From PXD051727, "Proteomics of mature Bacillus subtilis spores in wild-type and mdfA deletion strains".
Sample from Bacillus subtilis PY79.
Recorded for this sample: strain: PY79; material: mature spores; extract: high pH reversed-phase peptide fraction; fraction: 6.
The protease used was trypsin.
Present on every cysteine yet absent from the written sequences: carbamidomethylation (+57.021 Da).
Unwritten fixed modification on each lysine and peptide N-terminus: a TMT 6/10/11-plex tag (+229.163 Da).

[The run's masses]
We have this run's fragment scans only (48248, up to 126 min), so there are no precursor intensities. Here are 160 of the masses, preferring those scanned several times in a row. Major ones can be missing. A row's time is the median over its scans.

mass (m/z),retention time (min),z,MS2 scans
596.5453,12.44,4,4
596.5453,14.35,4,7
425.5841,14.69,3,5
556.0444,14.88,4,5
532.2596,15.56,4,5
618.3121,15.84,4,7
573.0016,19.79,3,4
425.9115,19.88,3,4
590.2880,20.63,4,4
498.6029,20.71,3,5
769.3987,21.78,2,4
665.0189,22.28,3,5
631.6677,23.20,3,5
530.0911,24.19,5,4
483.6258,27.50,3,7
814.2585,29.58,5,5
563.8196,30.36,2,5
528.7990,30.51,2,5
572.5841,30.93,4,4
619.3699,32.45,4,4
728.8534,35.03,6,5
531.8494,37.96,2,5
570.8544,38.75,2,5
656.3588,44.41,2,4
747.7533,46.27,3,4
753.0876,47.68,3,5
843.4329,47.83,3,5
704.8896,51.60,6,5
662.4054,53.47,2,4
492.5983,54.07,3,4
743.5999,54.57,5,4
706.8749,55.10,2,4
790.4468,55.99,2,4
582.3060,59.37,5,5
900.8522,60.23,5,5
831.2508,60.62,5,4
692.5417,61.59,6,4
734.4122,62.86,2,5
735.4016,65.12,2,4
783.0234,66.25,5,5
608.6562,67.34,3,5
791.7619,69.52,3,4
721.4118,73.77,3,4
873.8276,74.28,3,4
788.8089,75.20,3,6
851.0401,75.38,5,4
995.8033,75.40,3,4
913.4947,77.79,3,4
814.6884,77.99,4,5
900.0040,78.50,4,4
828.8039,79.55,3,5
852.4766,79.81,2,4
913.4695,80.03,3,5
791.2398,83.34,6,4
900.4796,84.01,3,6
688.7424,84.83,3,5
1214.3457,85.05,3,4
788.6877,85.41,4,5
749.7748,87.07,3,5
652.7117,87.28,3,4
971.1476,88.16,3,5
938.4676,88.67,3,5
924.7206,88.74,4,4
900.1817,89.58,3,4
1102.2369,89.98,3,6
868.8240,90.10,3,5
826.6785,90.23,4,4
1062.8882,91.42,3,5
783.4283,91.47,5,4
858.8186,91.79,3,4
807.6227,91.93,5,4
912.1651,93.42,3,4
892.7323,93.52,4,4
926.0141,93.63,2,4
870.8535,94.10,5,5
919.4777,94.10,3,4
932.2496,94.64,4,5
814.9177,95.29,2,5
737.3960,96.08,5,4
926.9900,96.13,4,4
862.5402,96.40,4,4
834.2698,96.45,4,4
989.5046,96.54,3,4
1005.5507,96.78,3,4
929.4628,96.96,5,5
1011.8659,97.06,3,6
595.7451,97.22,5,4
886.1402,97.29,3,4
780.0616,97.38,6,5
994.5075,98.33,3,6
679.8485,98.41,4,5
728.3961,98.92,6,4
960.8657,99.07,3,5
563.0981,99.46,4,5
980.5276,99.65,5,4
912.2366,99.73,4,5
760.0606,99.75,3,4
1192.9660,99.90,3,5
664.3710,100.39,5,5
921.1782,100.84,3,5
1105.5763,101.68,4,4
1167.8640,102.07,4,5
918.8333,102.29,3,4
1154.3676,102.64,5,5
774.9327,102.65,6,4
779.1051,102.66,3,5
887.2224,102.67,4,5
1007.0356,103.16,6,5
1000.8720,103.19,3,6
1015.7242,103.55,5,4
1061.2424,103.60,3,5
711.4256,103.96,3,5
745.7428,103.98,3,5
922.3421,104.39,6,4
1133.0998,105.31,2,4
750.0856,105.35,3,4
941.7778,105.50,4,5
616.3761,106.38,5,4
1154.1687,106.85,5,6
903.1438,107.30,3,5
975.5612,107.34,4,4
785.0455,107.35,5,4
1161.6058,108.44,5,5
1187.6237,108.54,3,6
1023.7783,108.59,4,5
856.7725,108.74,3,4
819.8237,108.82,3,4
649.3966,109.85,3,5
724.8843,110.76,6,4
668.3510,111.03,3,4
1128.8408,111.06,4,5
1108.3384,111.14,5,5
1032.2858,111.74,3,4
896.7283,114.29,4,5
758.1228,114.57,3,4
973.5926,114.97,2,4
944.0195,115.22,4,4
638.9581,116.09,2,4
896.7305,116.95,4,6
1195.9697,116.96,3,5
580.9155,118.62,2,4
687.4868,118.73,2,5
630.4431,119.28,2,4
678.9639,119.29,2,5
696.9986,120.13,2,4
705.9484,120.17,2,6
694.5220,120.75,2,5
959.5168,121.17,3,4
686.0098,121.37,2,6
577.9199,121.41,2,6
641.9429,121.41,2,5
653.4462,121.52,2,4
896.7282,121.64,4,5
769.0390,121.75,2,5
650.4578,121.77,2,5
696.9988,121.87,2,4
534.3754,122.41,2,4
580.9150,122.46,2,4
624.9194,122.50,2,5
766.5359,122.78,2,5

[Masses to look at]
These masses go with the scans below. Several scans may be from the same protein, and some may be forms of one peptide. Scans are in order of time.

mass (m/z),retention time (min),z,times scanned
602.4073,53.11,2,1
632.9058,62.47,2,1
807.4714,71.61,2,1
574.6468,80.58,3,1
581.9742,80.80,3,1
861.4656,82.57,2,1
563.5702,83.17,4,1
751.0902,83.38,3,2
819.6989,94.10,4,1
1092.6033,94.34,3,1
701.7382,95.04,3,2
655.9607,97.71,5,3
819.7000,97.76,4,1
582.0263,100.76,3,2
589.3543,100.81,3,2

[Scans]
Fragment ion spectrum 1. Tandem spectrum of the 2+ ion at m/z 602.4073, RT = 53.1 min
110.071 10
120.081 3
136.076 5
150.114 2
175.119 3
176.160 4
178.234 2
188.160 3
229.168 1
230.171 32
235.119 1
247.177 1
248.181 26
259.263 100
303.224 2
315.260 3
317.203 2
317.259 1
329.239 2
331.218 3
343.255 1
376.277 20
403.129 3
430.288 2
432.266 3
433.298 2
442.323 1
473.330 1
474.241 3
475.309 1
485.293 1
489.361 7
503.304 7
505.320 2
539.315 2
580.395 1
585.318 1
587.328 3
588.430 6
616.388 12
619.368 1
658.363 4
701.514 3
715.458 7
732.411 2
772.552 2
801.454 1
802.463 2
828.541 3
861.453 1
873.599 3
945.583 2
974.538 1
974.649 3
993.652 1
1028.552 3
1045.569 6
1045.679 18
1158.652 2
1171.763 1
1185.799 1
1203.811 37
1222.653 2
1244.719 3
First choice: TTAIVLK, 0.99
What each peak is:
230.171	whole tag
303.224	a1
331.218	b1
376.277	y1
432.266	b2
475.309	a3
485.293	b3-H2O
489.361	y2
503.304	b3
588.430	y3
616.388	b4
701.514	y4
715.458	b5
772.552	y5
828.541	b6
873.599	y6
1203.811	prec

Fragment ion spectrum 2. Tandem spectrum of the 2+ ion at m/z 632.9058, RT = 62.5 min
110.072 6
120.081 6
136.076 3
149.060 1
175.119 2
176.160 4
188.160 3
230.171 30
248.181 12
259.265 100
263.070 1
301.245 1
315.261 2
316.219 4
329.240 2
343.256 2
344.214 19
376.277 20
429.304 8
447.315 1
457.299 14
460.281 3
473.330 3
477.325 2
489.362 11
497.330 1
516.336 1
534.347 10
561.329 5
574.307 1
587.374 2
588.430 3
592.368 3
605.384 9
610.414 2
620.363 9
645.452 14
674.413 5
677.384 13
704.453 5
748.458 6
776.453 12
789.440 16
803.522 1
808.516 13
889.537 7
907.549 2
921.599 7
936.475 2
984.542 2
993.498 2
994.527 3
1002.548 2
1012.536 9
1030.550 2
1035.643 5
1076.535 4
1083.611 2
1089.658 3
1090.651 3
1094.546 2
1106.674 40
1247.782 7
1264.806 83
First choice: NLYGVLK, 0.80 / NIYGVIK, 0.15
What each peak is, assuming the first:
136.076	imm. Y
230.171	whole tag
316.219	a1
344.214	b1
376.277	y1
429.304	a2
457.299	b2
489.362	y2
588.430	y3
592.368	a3
620.363	b3
645.452	y4
677.384	b4
748.458	a5
776.453	b5
808.516	y5
889.537	b6
921.599	y6
1264.806	prec
Probably mixed in: VMTLDM[Oxidation]GTVVAGTK (3+), giving b2 460.281, y2 477.325, y3 534.347, b3 561.329, y4 605.384, b4 674.413, y5 704.453, b5 789.440, y6 803.522, b6 936.475, b7 993.498, b8 1094.546

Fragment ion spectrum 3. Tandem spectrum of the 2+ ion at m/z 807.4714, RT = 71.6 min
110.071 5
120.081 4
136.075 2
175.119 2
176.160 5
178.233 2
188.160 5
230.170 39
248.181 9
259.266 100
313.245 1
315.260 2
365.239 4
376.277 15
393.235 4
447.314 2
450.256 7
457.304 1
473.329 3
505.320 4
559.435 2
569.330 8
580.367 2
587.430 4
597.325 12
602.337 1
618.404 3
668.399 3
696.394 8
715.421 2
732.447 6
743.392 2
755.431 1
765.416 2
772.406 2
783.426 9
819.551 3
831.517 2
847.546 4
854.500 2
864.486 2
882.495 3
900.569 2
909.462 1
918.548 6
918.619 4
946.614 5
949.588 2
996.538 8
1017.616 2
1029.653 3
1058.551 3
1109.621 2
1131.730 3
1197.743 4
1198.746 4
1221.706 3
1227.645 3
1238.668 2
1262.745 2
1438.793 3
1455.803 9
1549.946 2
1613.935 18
First choice: YGFVSVNLEK, 0.99
What each peak is:
120.081	imm. F
136.075	imm. Y
230.170	whole tag
365.239	a1
376.277	y1
393.235	b1
450.256	b2
505.320	y2
569.330	a3
597.325	b3
618.404	y3
668.399	a4
696.394	b4
715.421	y4-NH3
732.447	y4
755.431	a5
765.416	b5-H2O
783.426	b5
831.517	y5
854.500	a6
864.486	b6-H2O
882.495	b6
918.548	y6
996.538	b7
1017.616	y7
1109.621	b8
1221.706	y9
1238.668	b9
1613.935	prec

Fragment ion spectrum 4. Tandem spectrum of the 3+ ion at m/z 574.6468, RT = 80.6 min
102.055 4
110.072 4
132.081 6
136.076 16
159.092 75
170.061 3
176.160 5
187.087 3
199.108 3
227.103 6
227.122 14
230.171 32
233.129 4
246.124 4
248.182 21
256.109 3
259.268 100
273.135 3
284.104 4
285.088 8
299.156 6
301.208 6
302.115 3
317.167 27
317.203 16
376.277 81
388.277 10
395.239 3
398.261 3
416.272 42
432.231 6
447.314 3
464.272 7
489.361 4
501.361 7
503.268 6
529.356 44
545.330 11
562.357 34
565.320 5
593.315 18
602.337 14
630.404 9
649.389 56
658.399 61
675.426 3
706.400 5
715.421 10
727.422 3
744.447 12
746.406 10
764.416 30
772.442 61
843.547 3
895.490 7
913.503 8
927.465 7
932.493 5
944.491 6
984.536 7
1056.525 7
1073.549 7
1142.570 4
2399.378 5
First choice: SVLENWDSWK, 0.99
What each peak is:
102.055	imm. E
159.092	imm. W
230.171	whole tag
302.115	internal WD
317.203	b1
376.277	y1
388.277	a2
398.261	b2-H2O
416.272	b2
501.361	a3
529.356	b3
545.330	y2-NH3
562.357	y2
630.404	a4
649.389	y3
658.399	b4
744.447	a5
746.406	y4-H2O
764.416	y4
772.442	b5
932.493	y5-H2O
1056.525	b7-NH3
1073.549	b7
1142.570	b8-H2O

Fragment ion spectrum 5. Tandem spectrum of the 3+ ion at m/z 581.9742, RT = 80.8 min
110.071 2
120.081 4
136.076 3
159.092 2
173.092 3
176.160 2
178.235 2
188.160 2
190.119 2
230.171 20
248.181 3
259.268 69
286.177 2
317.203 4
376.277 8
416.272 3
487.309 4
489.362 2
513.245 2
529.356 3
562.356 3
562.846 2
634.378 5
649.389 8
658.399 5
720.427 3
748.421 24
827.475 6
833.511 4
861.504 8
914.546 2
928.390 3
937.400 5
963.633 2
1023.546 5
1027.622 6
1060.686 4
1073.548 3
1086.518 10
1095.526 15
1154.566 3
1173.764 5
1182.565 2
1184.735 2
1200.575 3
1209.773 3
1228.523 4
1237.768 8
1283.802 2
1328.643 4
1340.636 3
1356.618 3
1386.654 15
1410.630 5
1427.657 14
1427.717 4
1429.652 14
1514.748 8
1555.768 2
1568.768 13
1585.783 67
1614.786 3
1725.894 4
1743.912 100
First choice: SVLENWDSWK + a sodium ion in place of a proton (+21.982 Da) (site open), 0.40 / other, 0.60
What each peak is:
159.092	imm. W
230.171	whole tag
317.203	b1
376.277	y1
416.272	b2
529.356	b3
562.356	y2
649.389	y3
658.399	b4
1086.518	y6
1095.526	b7
1154.566	a8
1182.565	b8
1328.643	y8
1427.717	y9
1743.912	prec

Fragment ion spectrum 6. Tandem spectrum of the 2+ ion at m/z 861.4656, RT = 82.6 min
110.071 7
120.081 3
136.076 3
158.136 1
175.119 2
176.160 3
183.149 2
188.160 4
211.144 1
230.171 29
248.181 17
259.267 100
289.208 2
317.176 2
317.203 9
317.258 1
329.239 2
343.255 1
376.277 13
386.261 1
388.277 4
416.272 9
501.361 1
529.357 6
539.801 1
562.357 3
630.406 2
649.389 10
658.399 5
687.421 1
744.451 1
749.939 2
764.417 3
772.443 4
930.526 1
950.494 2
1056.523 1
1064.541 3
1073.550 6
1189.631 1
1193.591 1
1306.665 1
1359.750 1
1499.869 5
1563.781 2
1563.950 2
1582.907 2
Same neutral mass as scan 4, at another charge, but 2 min later. The peaks in common include scan 4's b3, b4, b5, b7, y1, y2, y3 and y4.
First choice: SVLENWDSWK, 0.99
What each peak is:
230.171	whole tag
289.208	a1
317.203	b1
376.277	y1
388.277	a2
416.272	b2
501.361	a3
529.357	b3
562.357	y2
630.406	a4
649.389	y3
658.399	b4
744.451	a5
764.417	y4
772.443	b5
950.494	y5
1056.523	b7-NH3
1064.541	y6
1073.550	b7
1193.591	y7
1306.665	y8

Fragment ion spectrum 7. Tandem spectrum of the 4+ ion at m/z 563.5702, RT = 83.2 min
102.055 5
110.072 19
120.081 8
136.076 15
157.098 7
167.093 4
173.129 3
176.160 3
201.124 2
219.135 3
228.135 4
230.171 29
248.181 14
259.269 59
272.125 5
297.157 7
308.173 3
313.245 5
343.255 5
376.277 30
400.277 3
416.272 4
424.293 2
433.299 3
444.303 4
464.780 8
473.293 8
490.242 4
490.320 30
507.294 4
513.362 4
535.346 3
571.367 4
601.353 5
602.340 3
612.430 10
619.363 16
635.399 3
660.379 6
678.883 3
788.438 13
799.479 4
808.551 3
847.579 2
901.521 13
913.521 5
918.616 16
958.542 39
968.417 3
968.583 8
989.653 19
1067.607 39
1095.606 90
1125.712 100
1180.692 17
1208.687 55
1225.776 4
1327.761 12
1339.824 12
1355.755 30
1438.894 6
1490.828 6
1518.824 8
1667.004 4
First choice: LTSEQIGHLFYLENK at M+1, 0.99
What each peak is:
102.055	imm. E
110.072	imm. H
120.081	imm. F
136.076	imm. Y
230.171	whole tag
308.173	internal IGH
343.255	b1
376.277	y1
444.303	b2
473.293	y2-NH3
490.320	y2
601.353	y3-H2O
602.340	y3-NH3
619.363	y3
660.379	b4
788.438	b5
901.521	b6
958.542	b7
1067.607	a8
1095.606	b8
1180.692	a9
1208.687	b9
1327.761	a10
1355.755	b10
1490.828	a11
1518.824	b11

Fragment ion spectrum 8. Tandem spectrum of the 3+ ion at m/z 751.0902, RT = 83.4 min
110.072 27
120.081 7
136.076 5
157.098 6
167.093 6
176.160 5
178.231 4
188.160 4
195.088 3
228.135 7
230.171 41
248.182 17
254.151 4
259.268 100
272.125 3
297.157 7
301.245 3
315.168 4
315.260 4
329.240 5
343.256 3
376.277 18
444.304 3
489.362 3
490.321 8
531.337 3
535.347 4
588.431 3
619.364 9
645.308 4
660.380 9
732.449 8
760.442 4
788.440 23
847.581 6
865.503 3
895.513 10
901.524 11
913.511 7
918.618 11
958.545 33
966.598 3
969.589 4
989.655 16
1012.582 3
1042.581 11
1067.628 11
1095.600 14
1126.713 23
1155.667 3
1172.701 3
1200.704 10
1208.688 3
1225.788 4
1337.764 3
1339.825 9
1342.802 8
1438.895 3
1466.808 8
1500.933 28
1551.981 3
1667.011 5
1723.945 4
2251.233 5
First choice: LTSEQIGHLFYLENK at M+1, 0.99
What each peak is:
110.072	imm. H
120.081	imm. F
136.076	imm. Y
230.171	whole tag
315.260	a1
343.256	b1
376.277	y1
444.304	b2
490.321	y2
531.337	b3
619.364	y3
660.380	b4
732.449	y4
760.442	a5
788.440	b5
895.513	y5
901.524	b6
958.545	b7
1042.581	y6
1095.600	b8
1155.667	y7
1208.688	b9

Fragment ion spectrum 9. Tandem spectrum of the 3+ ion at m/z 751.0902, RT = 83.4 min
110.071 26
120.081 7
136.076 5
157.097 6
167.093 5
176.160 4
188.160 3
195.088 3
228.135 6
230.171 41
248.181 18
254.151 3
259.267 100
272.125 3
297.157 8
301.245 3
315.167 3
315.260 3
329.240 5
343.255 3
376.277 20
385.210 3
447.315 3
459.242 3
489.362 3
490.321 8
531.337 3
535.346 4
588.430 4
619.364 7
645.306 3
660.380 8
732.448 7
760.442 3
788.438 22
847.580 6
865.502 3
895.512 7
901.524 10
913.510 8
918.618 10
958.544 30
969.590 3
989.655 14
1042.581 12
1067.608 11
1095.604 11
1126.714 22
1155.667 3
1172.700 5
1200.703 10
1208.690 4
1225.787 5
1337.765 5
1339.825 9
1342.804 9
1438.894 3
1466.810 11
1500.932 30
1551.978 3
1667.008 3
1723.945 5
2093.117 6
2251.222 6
First choice: LTSEQIGHLFYLENK at M+1, 0.99
What each peak is:
110.071	imm. H
120.081	imm. F
136.076	imm. Y
230.171	whole tag
315.260	a1
343.255	b1
376.277	y1
490.321	y2
531.337	b3
619.364	y3
660.380	b4
732.448	y4
760.442	a5
788.438	b5
895.512	y5
901.524	b6
958.544	b7
1042.581	y6
1067.608	a8
1095.604	b8
1155.667	y7
1208.690	b9

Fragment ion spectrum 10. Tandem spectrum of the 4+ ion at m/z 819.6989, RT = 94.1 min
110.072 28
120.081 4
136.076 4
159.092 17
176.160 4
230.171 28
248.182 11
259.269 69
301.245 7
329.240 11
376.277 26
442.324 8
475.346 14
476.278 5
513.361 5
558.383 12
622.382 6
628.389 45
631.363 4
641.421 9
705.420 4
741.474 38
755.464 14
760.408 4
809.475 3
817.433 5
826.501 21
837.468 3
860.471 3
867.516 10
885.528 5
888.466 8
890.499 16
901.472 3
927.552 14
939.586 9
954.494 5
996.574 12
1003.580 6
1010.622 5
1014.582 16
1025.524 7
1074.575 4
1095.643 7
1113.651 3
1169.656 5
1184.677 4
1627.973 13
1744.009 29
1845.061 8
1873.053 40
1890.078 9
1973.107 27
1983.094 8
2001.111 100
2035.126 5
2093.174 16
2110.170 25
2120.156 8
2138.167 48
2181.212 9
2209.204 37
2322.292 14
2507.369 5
First choice: VLADLWSVASKDEQHAIANM[Oxidation]M[Oxidation]VK, 0.99
What each peak is:
110.072	imm. H
159.092	imm. W
230.171	whole tag
301.245	a1
329.240	b1
376.277	y1
442.324	b2
475.346	y2
513.361	b3
558.383	y3-CH4SO
622.382	y3
628.389	b4
631.363	internal ASKD
705.420	y4-CH4SO
741.474	b5
890.499	y6-CH4SO
927.552	b6
954.494	y6
996.574	b7-H2O
1003.580	y7-CH4SO
1014.582	b7
1095.643	b8-H2O
1113.651	b8
1744.009	b12
1845.061	a13
1873.053	b13
1973.107	a14
1983.094	b14-H2O
2001.111	b14
2110.170	a15
2120.156	b15-H2O
2138.167	b15
2181.212	a16
2209.204	b16
2322.292	b17
2507.369	b19

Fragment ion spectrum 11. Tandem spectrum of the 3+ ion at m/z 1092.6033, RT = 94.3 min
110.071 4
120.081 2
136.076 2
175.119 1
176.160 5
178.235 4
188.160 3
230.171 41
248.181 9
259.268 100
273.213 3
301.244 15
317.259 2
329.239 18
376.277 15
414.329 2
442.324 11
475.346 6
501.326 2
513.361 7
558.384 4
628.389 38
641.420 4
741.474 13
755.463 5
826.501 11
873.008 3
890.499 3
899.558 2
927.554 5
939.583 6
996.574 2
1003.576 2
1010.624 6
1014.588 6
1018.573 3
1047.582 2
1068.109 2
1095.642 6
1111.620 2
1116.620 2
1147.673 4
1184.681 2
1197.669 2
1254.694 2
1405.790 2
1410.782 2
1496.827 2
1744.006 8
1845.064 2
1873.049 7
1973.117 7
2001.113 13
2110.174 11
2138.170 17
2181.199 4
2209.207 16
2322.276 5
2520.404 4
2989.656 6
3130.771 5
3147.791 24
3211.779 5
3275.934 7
The same neutral mass as scan 10, at another charge and at about the same time. Recurring here: that scan's b12, b13, b14, b15, b16, b17, y1 and y2.
First choice: VLADLWSVASKDEQHAIANM[Oxidation]M[Oxidation]VK, 0.90
What each peak is:
110.071	imm. H
230.171	whole tag
301.244	a1
329.239	b1
376.277	y1
414.329	a2
442.324	b2
475.346	y2
513.361	b3
558.384	y3-CH4SO
628.389	b4
741.474	b5
890.499	y6-CH4SO
899.558	a6
927.554	b6
996.574	b7-H2O
1014.588	b7
1095.642	b8-H2O
1184.681	b9
1744.006	b12
1845.064	a13
1873.049	b13
1973.117	a14
2001.113	b14
2110.174	a15
2138.170	b15
2181.199	a16
2209.207	b16
2322.276	b17

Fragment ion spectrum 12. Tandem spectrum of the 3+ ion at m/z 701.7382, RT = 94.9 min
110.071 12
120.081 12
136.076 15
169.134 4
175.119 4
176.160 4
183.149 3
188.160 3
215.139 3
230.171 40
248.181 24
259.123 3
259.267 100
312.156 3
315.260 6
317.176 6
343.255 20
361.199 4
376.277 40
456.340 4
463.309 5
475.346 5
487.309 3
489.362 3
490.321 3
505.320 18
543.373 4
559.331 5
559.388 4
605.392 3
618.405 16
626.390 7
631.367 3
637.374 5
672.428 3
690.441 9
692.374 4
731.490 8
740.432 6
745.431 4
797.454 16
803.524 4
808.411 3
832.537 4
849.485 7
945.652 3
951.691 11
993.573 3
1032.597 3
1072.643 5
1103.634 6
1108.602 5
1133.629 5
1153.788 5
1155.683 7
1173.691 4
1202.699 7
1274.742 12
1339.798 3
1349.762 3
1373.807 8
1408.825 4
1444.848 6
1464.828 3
First choice: IPWNGPVDYTLLEK, 0.90
What each peak is:
136.076	imm. Y
230.171	whole tag
312.156	internal PVD
315.260	a1
343.255	b1
376.277	y1
487.309	y2-H2O
505.320	y2
618.405	y3
626.390	b3
731.490	y4
740.432	b4
797.454	b5
832.537	y5
993.573	b7
1108.602	b8

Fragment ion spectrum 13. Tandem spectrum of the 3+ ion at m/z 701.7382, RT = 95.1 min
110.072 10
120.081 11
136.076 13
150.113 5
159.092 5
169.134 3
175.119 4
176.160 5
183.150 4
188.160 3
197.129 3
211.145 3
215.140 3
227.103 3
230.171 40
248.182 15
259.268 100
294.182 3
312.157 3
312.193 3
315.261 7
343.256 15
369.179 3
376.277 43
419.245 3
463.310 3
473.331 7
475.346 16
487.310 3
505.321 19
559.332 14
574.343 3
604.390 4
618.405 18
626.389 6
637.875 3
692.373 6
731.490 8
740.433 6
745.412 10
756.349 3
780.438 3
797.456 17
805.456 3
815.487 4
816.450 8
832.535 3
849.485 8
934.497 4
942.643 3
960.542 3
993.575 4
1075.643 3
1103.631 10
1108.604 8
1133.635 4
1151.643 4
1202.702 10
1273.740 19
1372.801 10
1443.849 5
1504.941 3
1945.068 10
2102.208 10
The same precursor as scan 12 and at about the same time. The peaks in common include scan 12's b5, b7, b8, y1, y2, y3, y4 and y5.
First choice: IPWNGPVDYTLLEK, 0.90
What each peak is:
136.076	imm. Y
159.092	imm. W
230.171	whole tag
312.157	internal PVD
315.261	a1
343.256	b1
369.179	internal GPVD
376.277	y1
487.310	y2-H2O
505.321	y2
618.405	y3
626.389	b3
731.490	y4
740.433	b4
797.456	b5
832.535	y5
993.575	b7
1108.604	b8

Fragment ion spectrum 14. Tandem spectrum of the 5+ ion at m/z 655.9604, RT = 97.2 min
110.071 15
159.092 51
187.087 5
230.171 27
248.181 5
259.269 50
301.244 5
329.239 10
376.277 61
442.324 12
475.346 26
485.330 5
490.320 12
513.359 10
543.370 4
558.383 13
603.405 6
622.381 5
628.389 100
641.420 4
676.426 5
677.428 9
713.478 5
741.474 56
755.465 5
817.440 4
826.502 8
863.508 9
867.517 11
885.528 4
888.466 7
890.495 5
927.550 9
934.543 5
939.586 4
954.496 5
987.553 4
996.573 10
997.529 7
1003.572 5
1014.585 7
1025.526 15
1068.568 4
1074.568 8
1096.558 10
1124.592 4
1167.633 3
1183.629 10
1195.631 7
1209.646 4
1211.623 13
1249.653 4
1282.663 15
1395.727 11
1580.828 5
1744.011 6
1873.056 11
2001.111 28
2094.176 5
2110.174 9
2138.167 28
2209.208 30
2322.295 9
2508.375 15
The same neutral mass as scan 10, in a different charge state, but 3 min later. The peaks in common include that scan's b14, b15, b16, b17, y1, y2, y3 and y6.
First choice: VLADLWSVASKDEQHAIANM[Oxidation]M[Oxidation]VK, 0.99
What each peak is:
110.071	imm. H
159.092	imm. W
230.171	whole tag
301.244	a1
329.239	b1
376.277	y1
442.324	b2
475.346	y2
513.359	b3
558.383	y3-CH4SO
622.381	y3
628.389	b4
713.478	a5
741.474	b5
863.508	b12-H2O++
890.495	y6-CH4SO
927.550	b6
954.496	y6
996.573	b7-H2O
1014.585	b7
1744.011	b12
1873.056	b13
2001.111	b14
2110.174	a15
2138.167	b15
2209.208	b16
2322.295	b17

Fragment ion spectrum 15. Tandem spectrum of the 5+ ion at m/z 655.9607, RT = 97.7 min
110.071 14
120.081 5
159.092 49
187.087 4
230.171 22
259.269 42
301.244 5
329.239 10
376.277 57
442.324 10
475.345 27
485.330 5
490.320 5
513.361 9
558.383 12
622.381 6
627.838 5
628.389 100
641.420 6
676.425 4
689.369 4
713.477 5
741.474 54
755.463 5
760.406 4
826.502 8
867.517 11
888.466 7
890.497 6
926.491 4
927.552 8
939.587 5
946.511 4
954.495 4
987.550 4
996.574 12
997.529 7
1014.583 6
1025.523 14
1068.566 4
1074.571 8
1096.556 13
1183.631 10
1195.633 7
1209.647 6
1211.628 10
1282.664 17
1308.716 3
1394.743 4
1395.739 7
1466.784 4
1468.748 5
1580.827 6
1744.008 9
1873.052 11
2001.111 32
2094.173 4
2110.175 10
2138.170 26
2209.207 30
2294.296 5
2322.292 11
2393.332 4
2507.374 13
The same neutral mass as scan 10, at another charge, but 4 min later. The peaks in common include scan 10's b15, b16, b17, b19, y1, y2, y3 and y6.
First choice: VLADLWSVASKDEQHAIANM[Oxidation]M[Oxidation]VK, 0.99
What each peak is:
110.071	imm. H
159.092	imm. W
230.171	whole tag
301.244	a1
329.239	b1
376.277	y1
442.324	b2
475.345	y2
513.361	b3
558.383	y3-CH4SO
622.381	y3
628.389	b4
689.369	internal SKDE
713.477	a5
741.474	b5
890.497	y6-CH4SO
927.552	b6
954.495	y6
996.574	b7-H2O
1014.583	b7
1744.008	b12
1873.052	b13
2001.111	b14
2110.175	a15
2138.170	b15
2209.207	b16
2294.296	a17
2322.292	b17
2393.332	b18
2507.374	b19

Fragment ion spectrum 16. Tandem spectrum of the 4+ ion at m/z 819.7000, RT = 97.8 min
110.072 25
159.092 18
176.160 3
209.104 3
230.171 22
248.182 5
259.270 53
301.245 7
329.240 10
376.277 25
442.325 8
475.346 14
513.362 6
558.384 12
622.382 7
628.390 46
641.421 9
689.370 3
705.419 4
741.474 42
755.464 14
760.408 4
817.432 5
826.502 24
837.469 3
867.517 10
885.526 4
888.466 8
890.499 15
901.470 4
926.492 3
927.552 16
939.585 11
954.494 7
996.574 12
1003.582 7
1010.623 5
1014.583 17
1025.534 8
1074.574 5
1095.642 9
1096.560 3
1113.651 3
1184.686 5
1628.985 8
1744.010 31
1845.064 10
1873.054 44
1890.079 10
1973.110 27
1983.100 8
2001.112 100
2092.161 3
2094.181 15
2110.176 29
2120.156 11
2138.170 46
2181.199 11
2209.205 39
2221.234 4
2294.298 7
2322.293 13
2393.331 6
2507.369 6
Same neutral mass as scan 15, at another charge and at about the same time. The peaks in common include scan 15's b16, b17, b18, b19, y1, y2, y3 and y6.
First choice: VLADLWSVASKDEQHAIANM[Oxidation]M[Oxidation]VK, 0.99
What each peak is:
110.072	imm. H
159.092	imm. W
209.104	internal HA
230.171	whole tag
301.245	a1
329.240	b1
376.277	y1
442.325	b2
475.346	y2
513.362	b3
558.384	y3-CH4SO
622.382	y3
628.390	b4
689.370	internal SKDE
705.419	y4-CH4SO
741.474	b5
890.499	y6-CH4SO
927.552	b6
954.494	y6
996.574	b7-H2O
1003.582	y7-CH4SO
1014.583	b7
1095.642	b8-H2O
1113.651	b8
1184.686	b9
1628.985	b11
1744.010	b12
1845.064	a13
1873.054	b13
1973.110	a14
1983.100	b14-H2O
2001.112	b14
2110.176	a15
2120.156	b15-H2O
2138.170	b15
2209.205	b16
2294.298	a17
2322.293	b17
2393.331	b18
2507.369	b19

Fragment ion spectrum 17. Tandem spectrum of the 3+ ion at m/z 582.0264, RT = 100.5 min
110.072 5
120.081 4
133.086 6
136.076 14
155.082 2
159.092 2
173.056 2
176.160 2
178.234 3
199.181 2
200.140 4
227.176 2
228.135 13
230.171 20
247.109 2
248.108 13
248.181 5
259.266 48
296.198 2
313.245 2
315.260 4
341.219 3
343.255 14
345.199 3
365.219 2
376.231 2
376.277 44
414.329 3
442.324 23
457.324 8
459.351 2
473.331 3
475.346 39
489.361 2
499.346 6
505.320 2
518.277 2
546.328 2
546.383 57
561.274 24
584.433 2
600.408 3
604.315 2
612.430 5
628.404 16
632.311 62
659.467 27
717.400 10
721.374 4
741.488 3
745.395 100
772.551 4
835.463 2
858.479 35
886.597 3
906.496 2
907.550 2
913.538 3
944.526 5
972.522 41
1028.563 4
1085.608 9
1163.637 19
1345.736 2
First choice: DTDAILNLLAVK, 0.99
What each peak is:
199.181	internal IL-CO
200.140	internal LN-CO
227.176	internal IL
228.135	internal LN
230.171	whole tag
341.219	internal ILN
345.199	b1
376.277	y1
475.346	y2
546.383	y3
561.274	b3
604.315	a4
632.311	b4
659.467	y4
717.400	a5
745.395	b5
772.551	y5
858.479	b6
886.597	y6
944.526	a7
972.522	b7
1085.608	b8

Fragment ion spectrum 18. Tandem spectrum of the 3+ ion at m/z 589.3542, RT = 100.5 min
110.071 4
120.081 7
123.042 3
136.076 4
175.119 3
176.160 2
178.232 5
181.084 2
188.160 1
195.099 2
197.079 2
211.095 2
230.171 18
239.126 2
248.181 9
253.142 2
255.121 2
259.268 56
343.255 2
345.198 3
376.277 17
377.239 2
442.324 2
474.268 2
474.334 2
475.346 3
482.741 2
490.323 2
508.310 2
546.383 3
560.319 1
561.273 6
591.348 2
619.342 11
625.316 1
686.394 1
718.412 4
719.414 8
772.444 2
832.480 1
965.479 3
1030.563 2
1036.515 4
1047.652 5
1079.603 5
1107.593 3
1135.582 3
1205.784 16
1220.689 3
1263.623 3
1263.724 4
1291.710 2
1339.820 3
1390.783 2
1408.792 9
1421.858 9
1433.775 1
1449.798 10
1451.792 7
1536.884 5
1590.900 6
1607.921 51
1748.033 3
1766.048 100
First choice: no peptide assigned

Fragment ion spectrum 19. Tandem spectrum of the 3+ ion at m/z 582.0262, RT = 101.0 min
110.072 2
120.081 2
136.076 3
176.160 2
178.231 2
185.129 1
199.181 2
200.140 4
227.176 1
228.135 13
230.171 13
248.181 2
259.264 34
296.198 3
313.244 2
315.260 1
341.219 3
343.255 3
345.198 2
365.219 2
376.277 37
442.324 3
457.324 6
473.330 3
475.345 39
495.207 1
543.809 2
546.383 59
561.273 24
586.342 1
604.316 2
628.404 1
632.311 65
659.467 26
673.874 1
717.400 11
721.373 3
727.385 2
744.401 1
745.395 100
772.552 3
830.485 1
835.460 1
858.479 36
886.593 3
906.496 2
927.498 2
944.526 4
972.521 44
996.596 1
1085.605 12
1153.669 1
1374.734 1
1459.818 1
The same precursor as scan 17. Shared peaks include that scan's b7, b8, y1, y2, y3, y4, y5 and y6.
First choice: DTDAILNLLAVK, 0.99
What each peak is:
185.129	internal AI
199.181	internal IL-CO
200.140	internal LN-CO
227.176	internal IL
228.135	internal LN
230.171	whole tag
341.219	internal ILN
345.198	b1
376.277	y1
475.345	y2
546.383	y3
561.273	b3
604.316	a4
632.311	b4
659.467	y4
717.400	a5
727.385	b5-H2O
745.395	b5
772.552	y5
830.485	a6
858.479	b6
886.593	y6
944.526	a7
972.521	b7
1085.605	b8

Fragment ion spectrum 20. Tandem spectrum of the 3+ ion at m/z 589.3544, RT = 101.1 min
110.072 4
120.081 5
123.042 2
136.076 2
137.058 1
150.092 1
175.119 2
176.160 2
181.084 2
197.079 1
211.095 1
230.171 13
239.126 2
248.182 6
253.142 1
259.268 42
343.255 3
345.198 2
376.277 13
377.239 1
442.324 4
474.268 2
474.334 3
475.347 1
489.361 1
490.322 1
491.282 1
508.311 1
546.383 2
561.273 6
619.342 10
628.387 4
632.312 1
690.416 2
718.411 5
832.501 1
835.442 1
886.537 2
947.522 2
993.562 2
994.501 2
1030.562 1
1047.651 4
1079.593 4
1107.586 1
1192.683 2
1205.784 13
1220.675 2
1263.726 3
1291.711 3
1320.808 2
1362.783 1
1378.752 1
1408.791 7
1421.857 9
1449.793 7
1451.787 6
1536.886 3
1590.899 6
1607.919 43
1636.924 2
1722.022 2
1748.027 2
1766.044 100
First choice: no confident match

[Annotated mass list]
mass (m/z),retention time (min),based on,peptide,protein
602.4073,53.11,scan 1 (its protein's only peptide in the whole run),TTAIVLK,ydbT (rests on one peptide)
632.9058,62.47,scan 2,NLYGVLK (I or L uncertain),ytbQ
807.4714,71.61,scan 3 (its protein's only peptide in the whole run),YGFVSVNLEK,gmuD (rests on one peptide)
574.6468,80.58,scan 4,SVLENWDSWK,ymfJ
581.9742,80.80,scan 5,SVLENWDSWK with a sodium ion in place of a proton (+21.982 Da); the site is not settled (only a guess),"ymfJ, if the peptide is right"
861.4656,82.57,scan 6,SVLENWDSWK,ymfJ
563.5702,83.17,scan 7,LTSEQIGHLFYLENK at M+1,ytbQ
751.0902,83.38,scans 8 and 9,LTSEQIGHLFYLENK at M+1,ytbQ
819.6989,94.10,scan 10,VLADLWSVASKDEQHAIANM[Oxidation]M[Oxidation]VK,ymfJ
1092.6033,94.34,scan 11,VLADLWSVASKDEQHAIANM[Oxidation]M[Oxidation]VK,ymfJ
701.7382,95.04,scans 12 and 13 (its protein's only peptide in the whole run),IPWNGPVDYTLLEK,fra (rests on one peptide)
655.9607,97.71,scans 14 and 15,VLADLWSVASKDEQHAIANM[Oxidation]M[Oxidation]VK,ymfJ
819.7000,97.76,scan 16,VLADLWSVASKDEQHAIANM[Oxidation]M[Oxidation]VK,ymfJ
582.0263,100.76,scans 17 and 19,DTDAILNLLAVK,ytbQ
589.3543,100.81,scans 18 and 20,not assigned,-

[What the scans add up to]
- Scans 2, 7, 8, 9, 17 and 19: 3 peptides of Uncharacterized protein YtbQ (ytbQ, P53560). These scans cover residues 59-70 and 141-162 of its 253 residues.
- Scans 4, 6, 10, 11, 14, 15 and 16: 2 peptides of Uncharacterized protein YmfJ (ymfJ, O31768). These scans cover residues 2-11 and 55-77 of its 85 residues. Scan 5 may belong here too.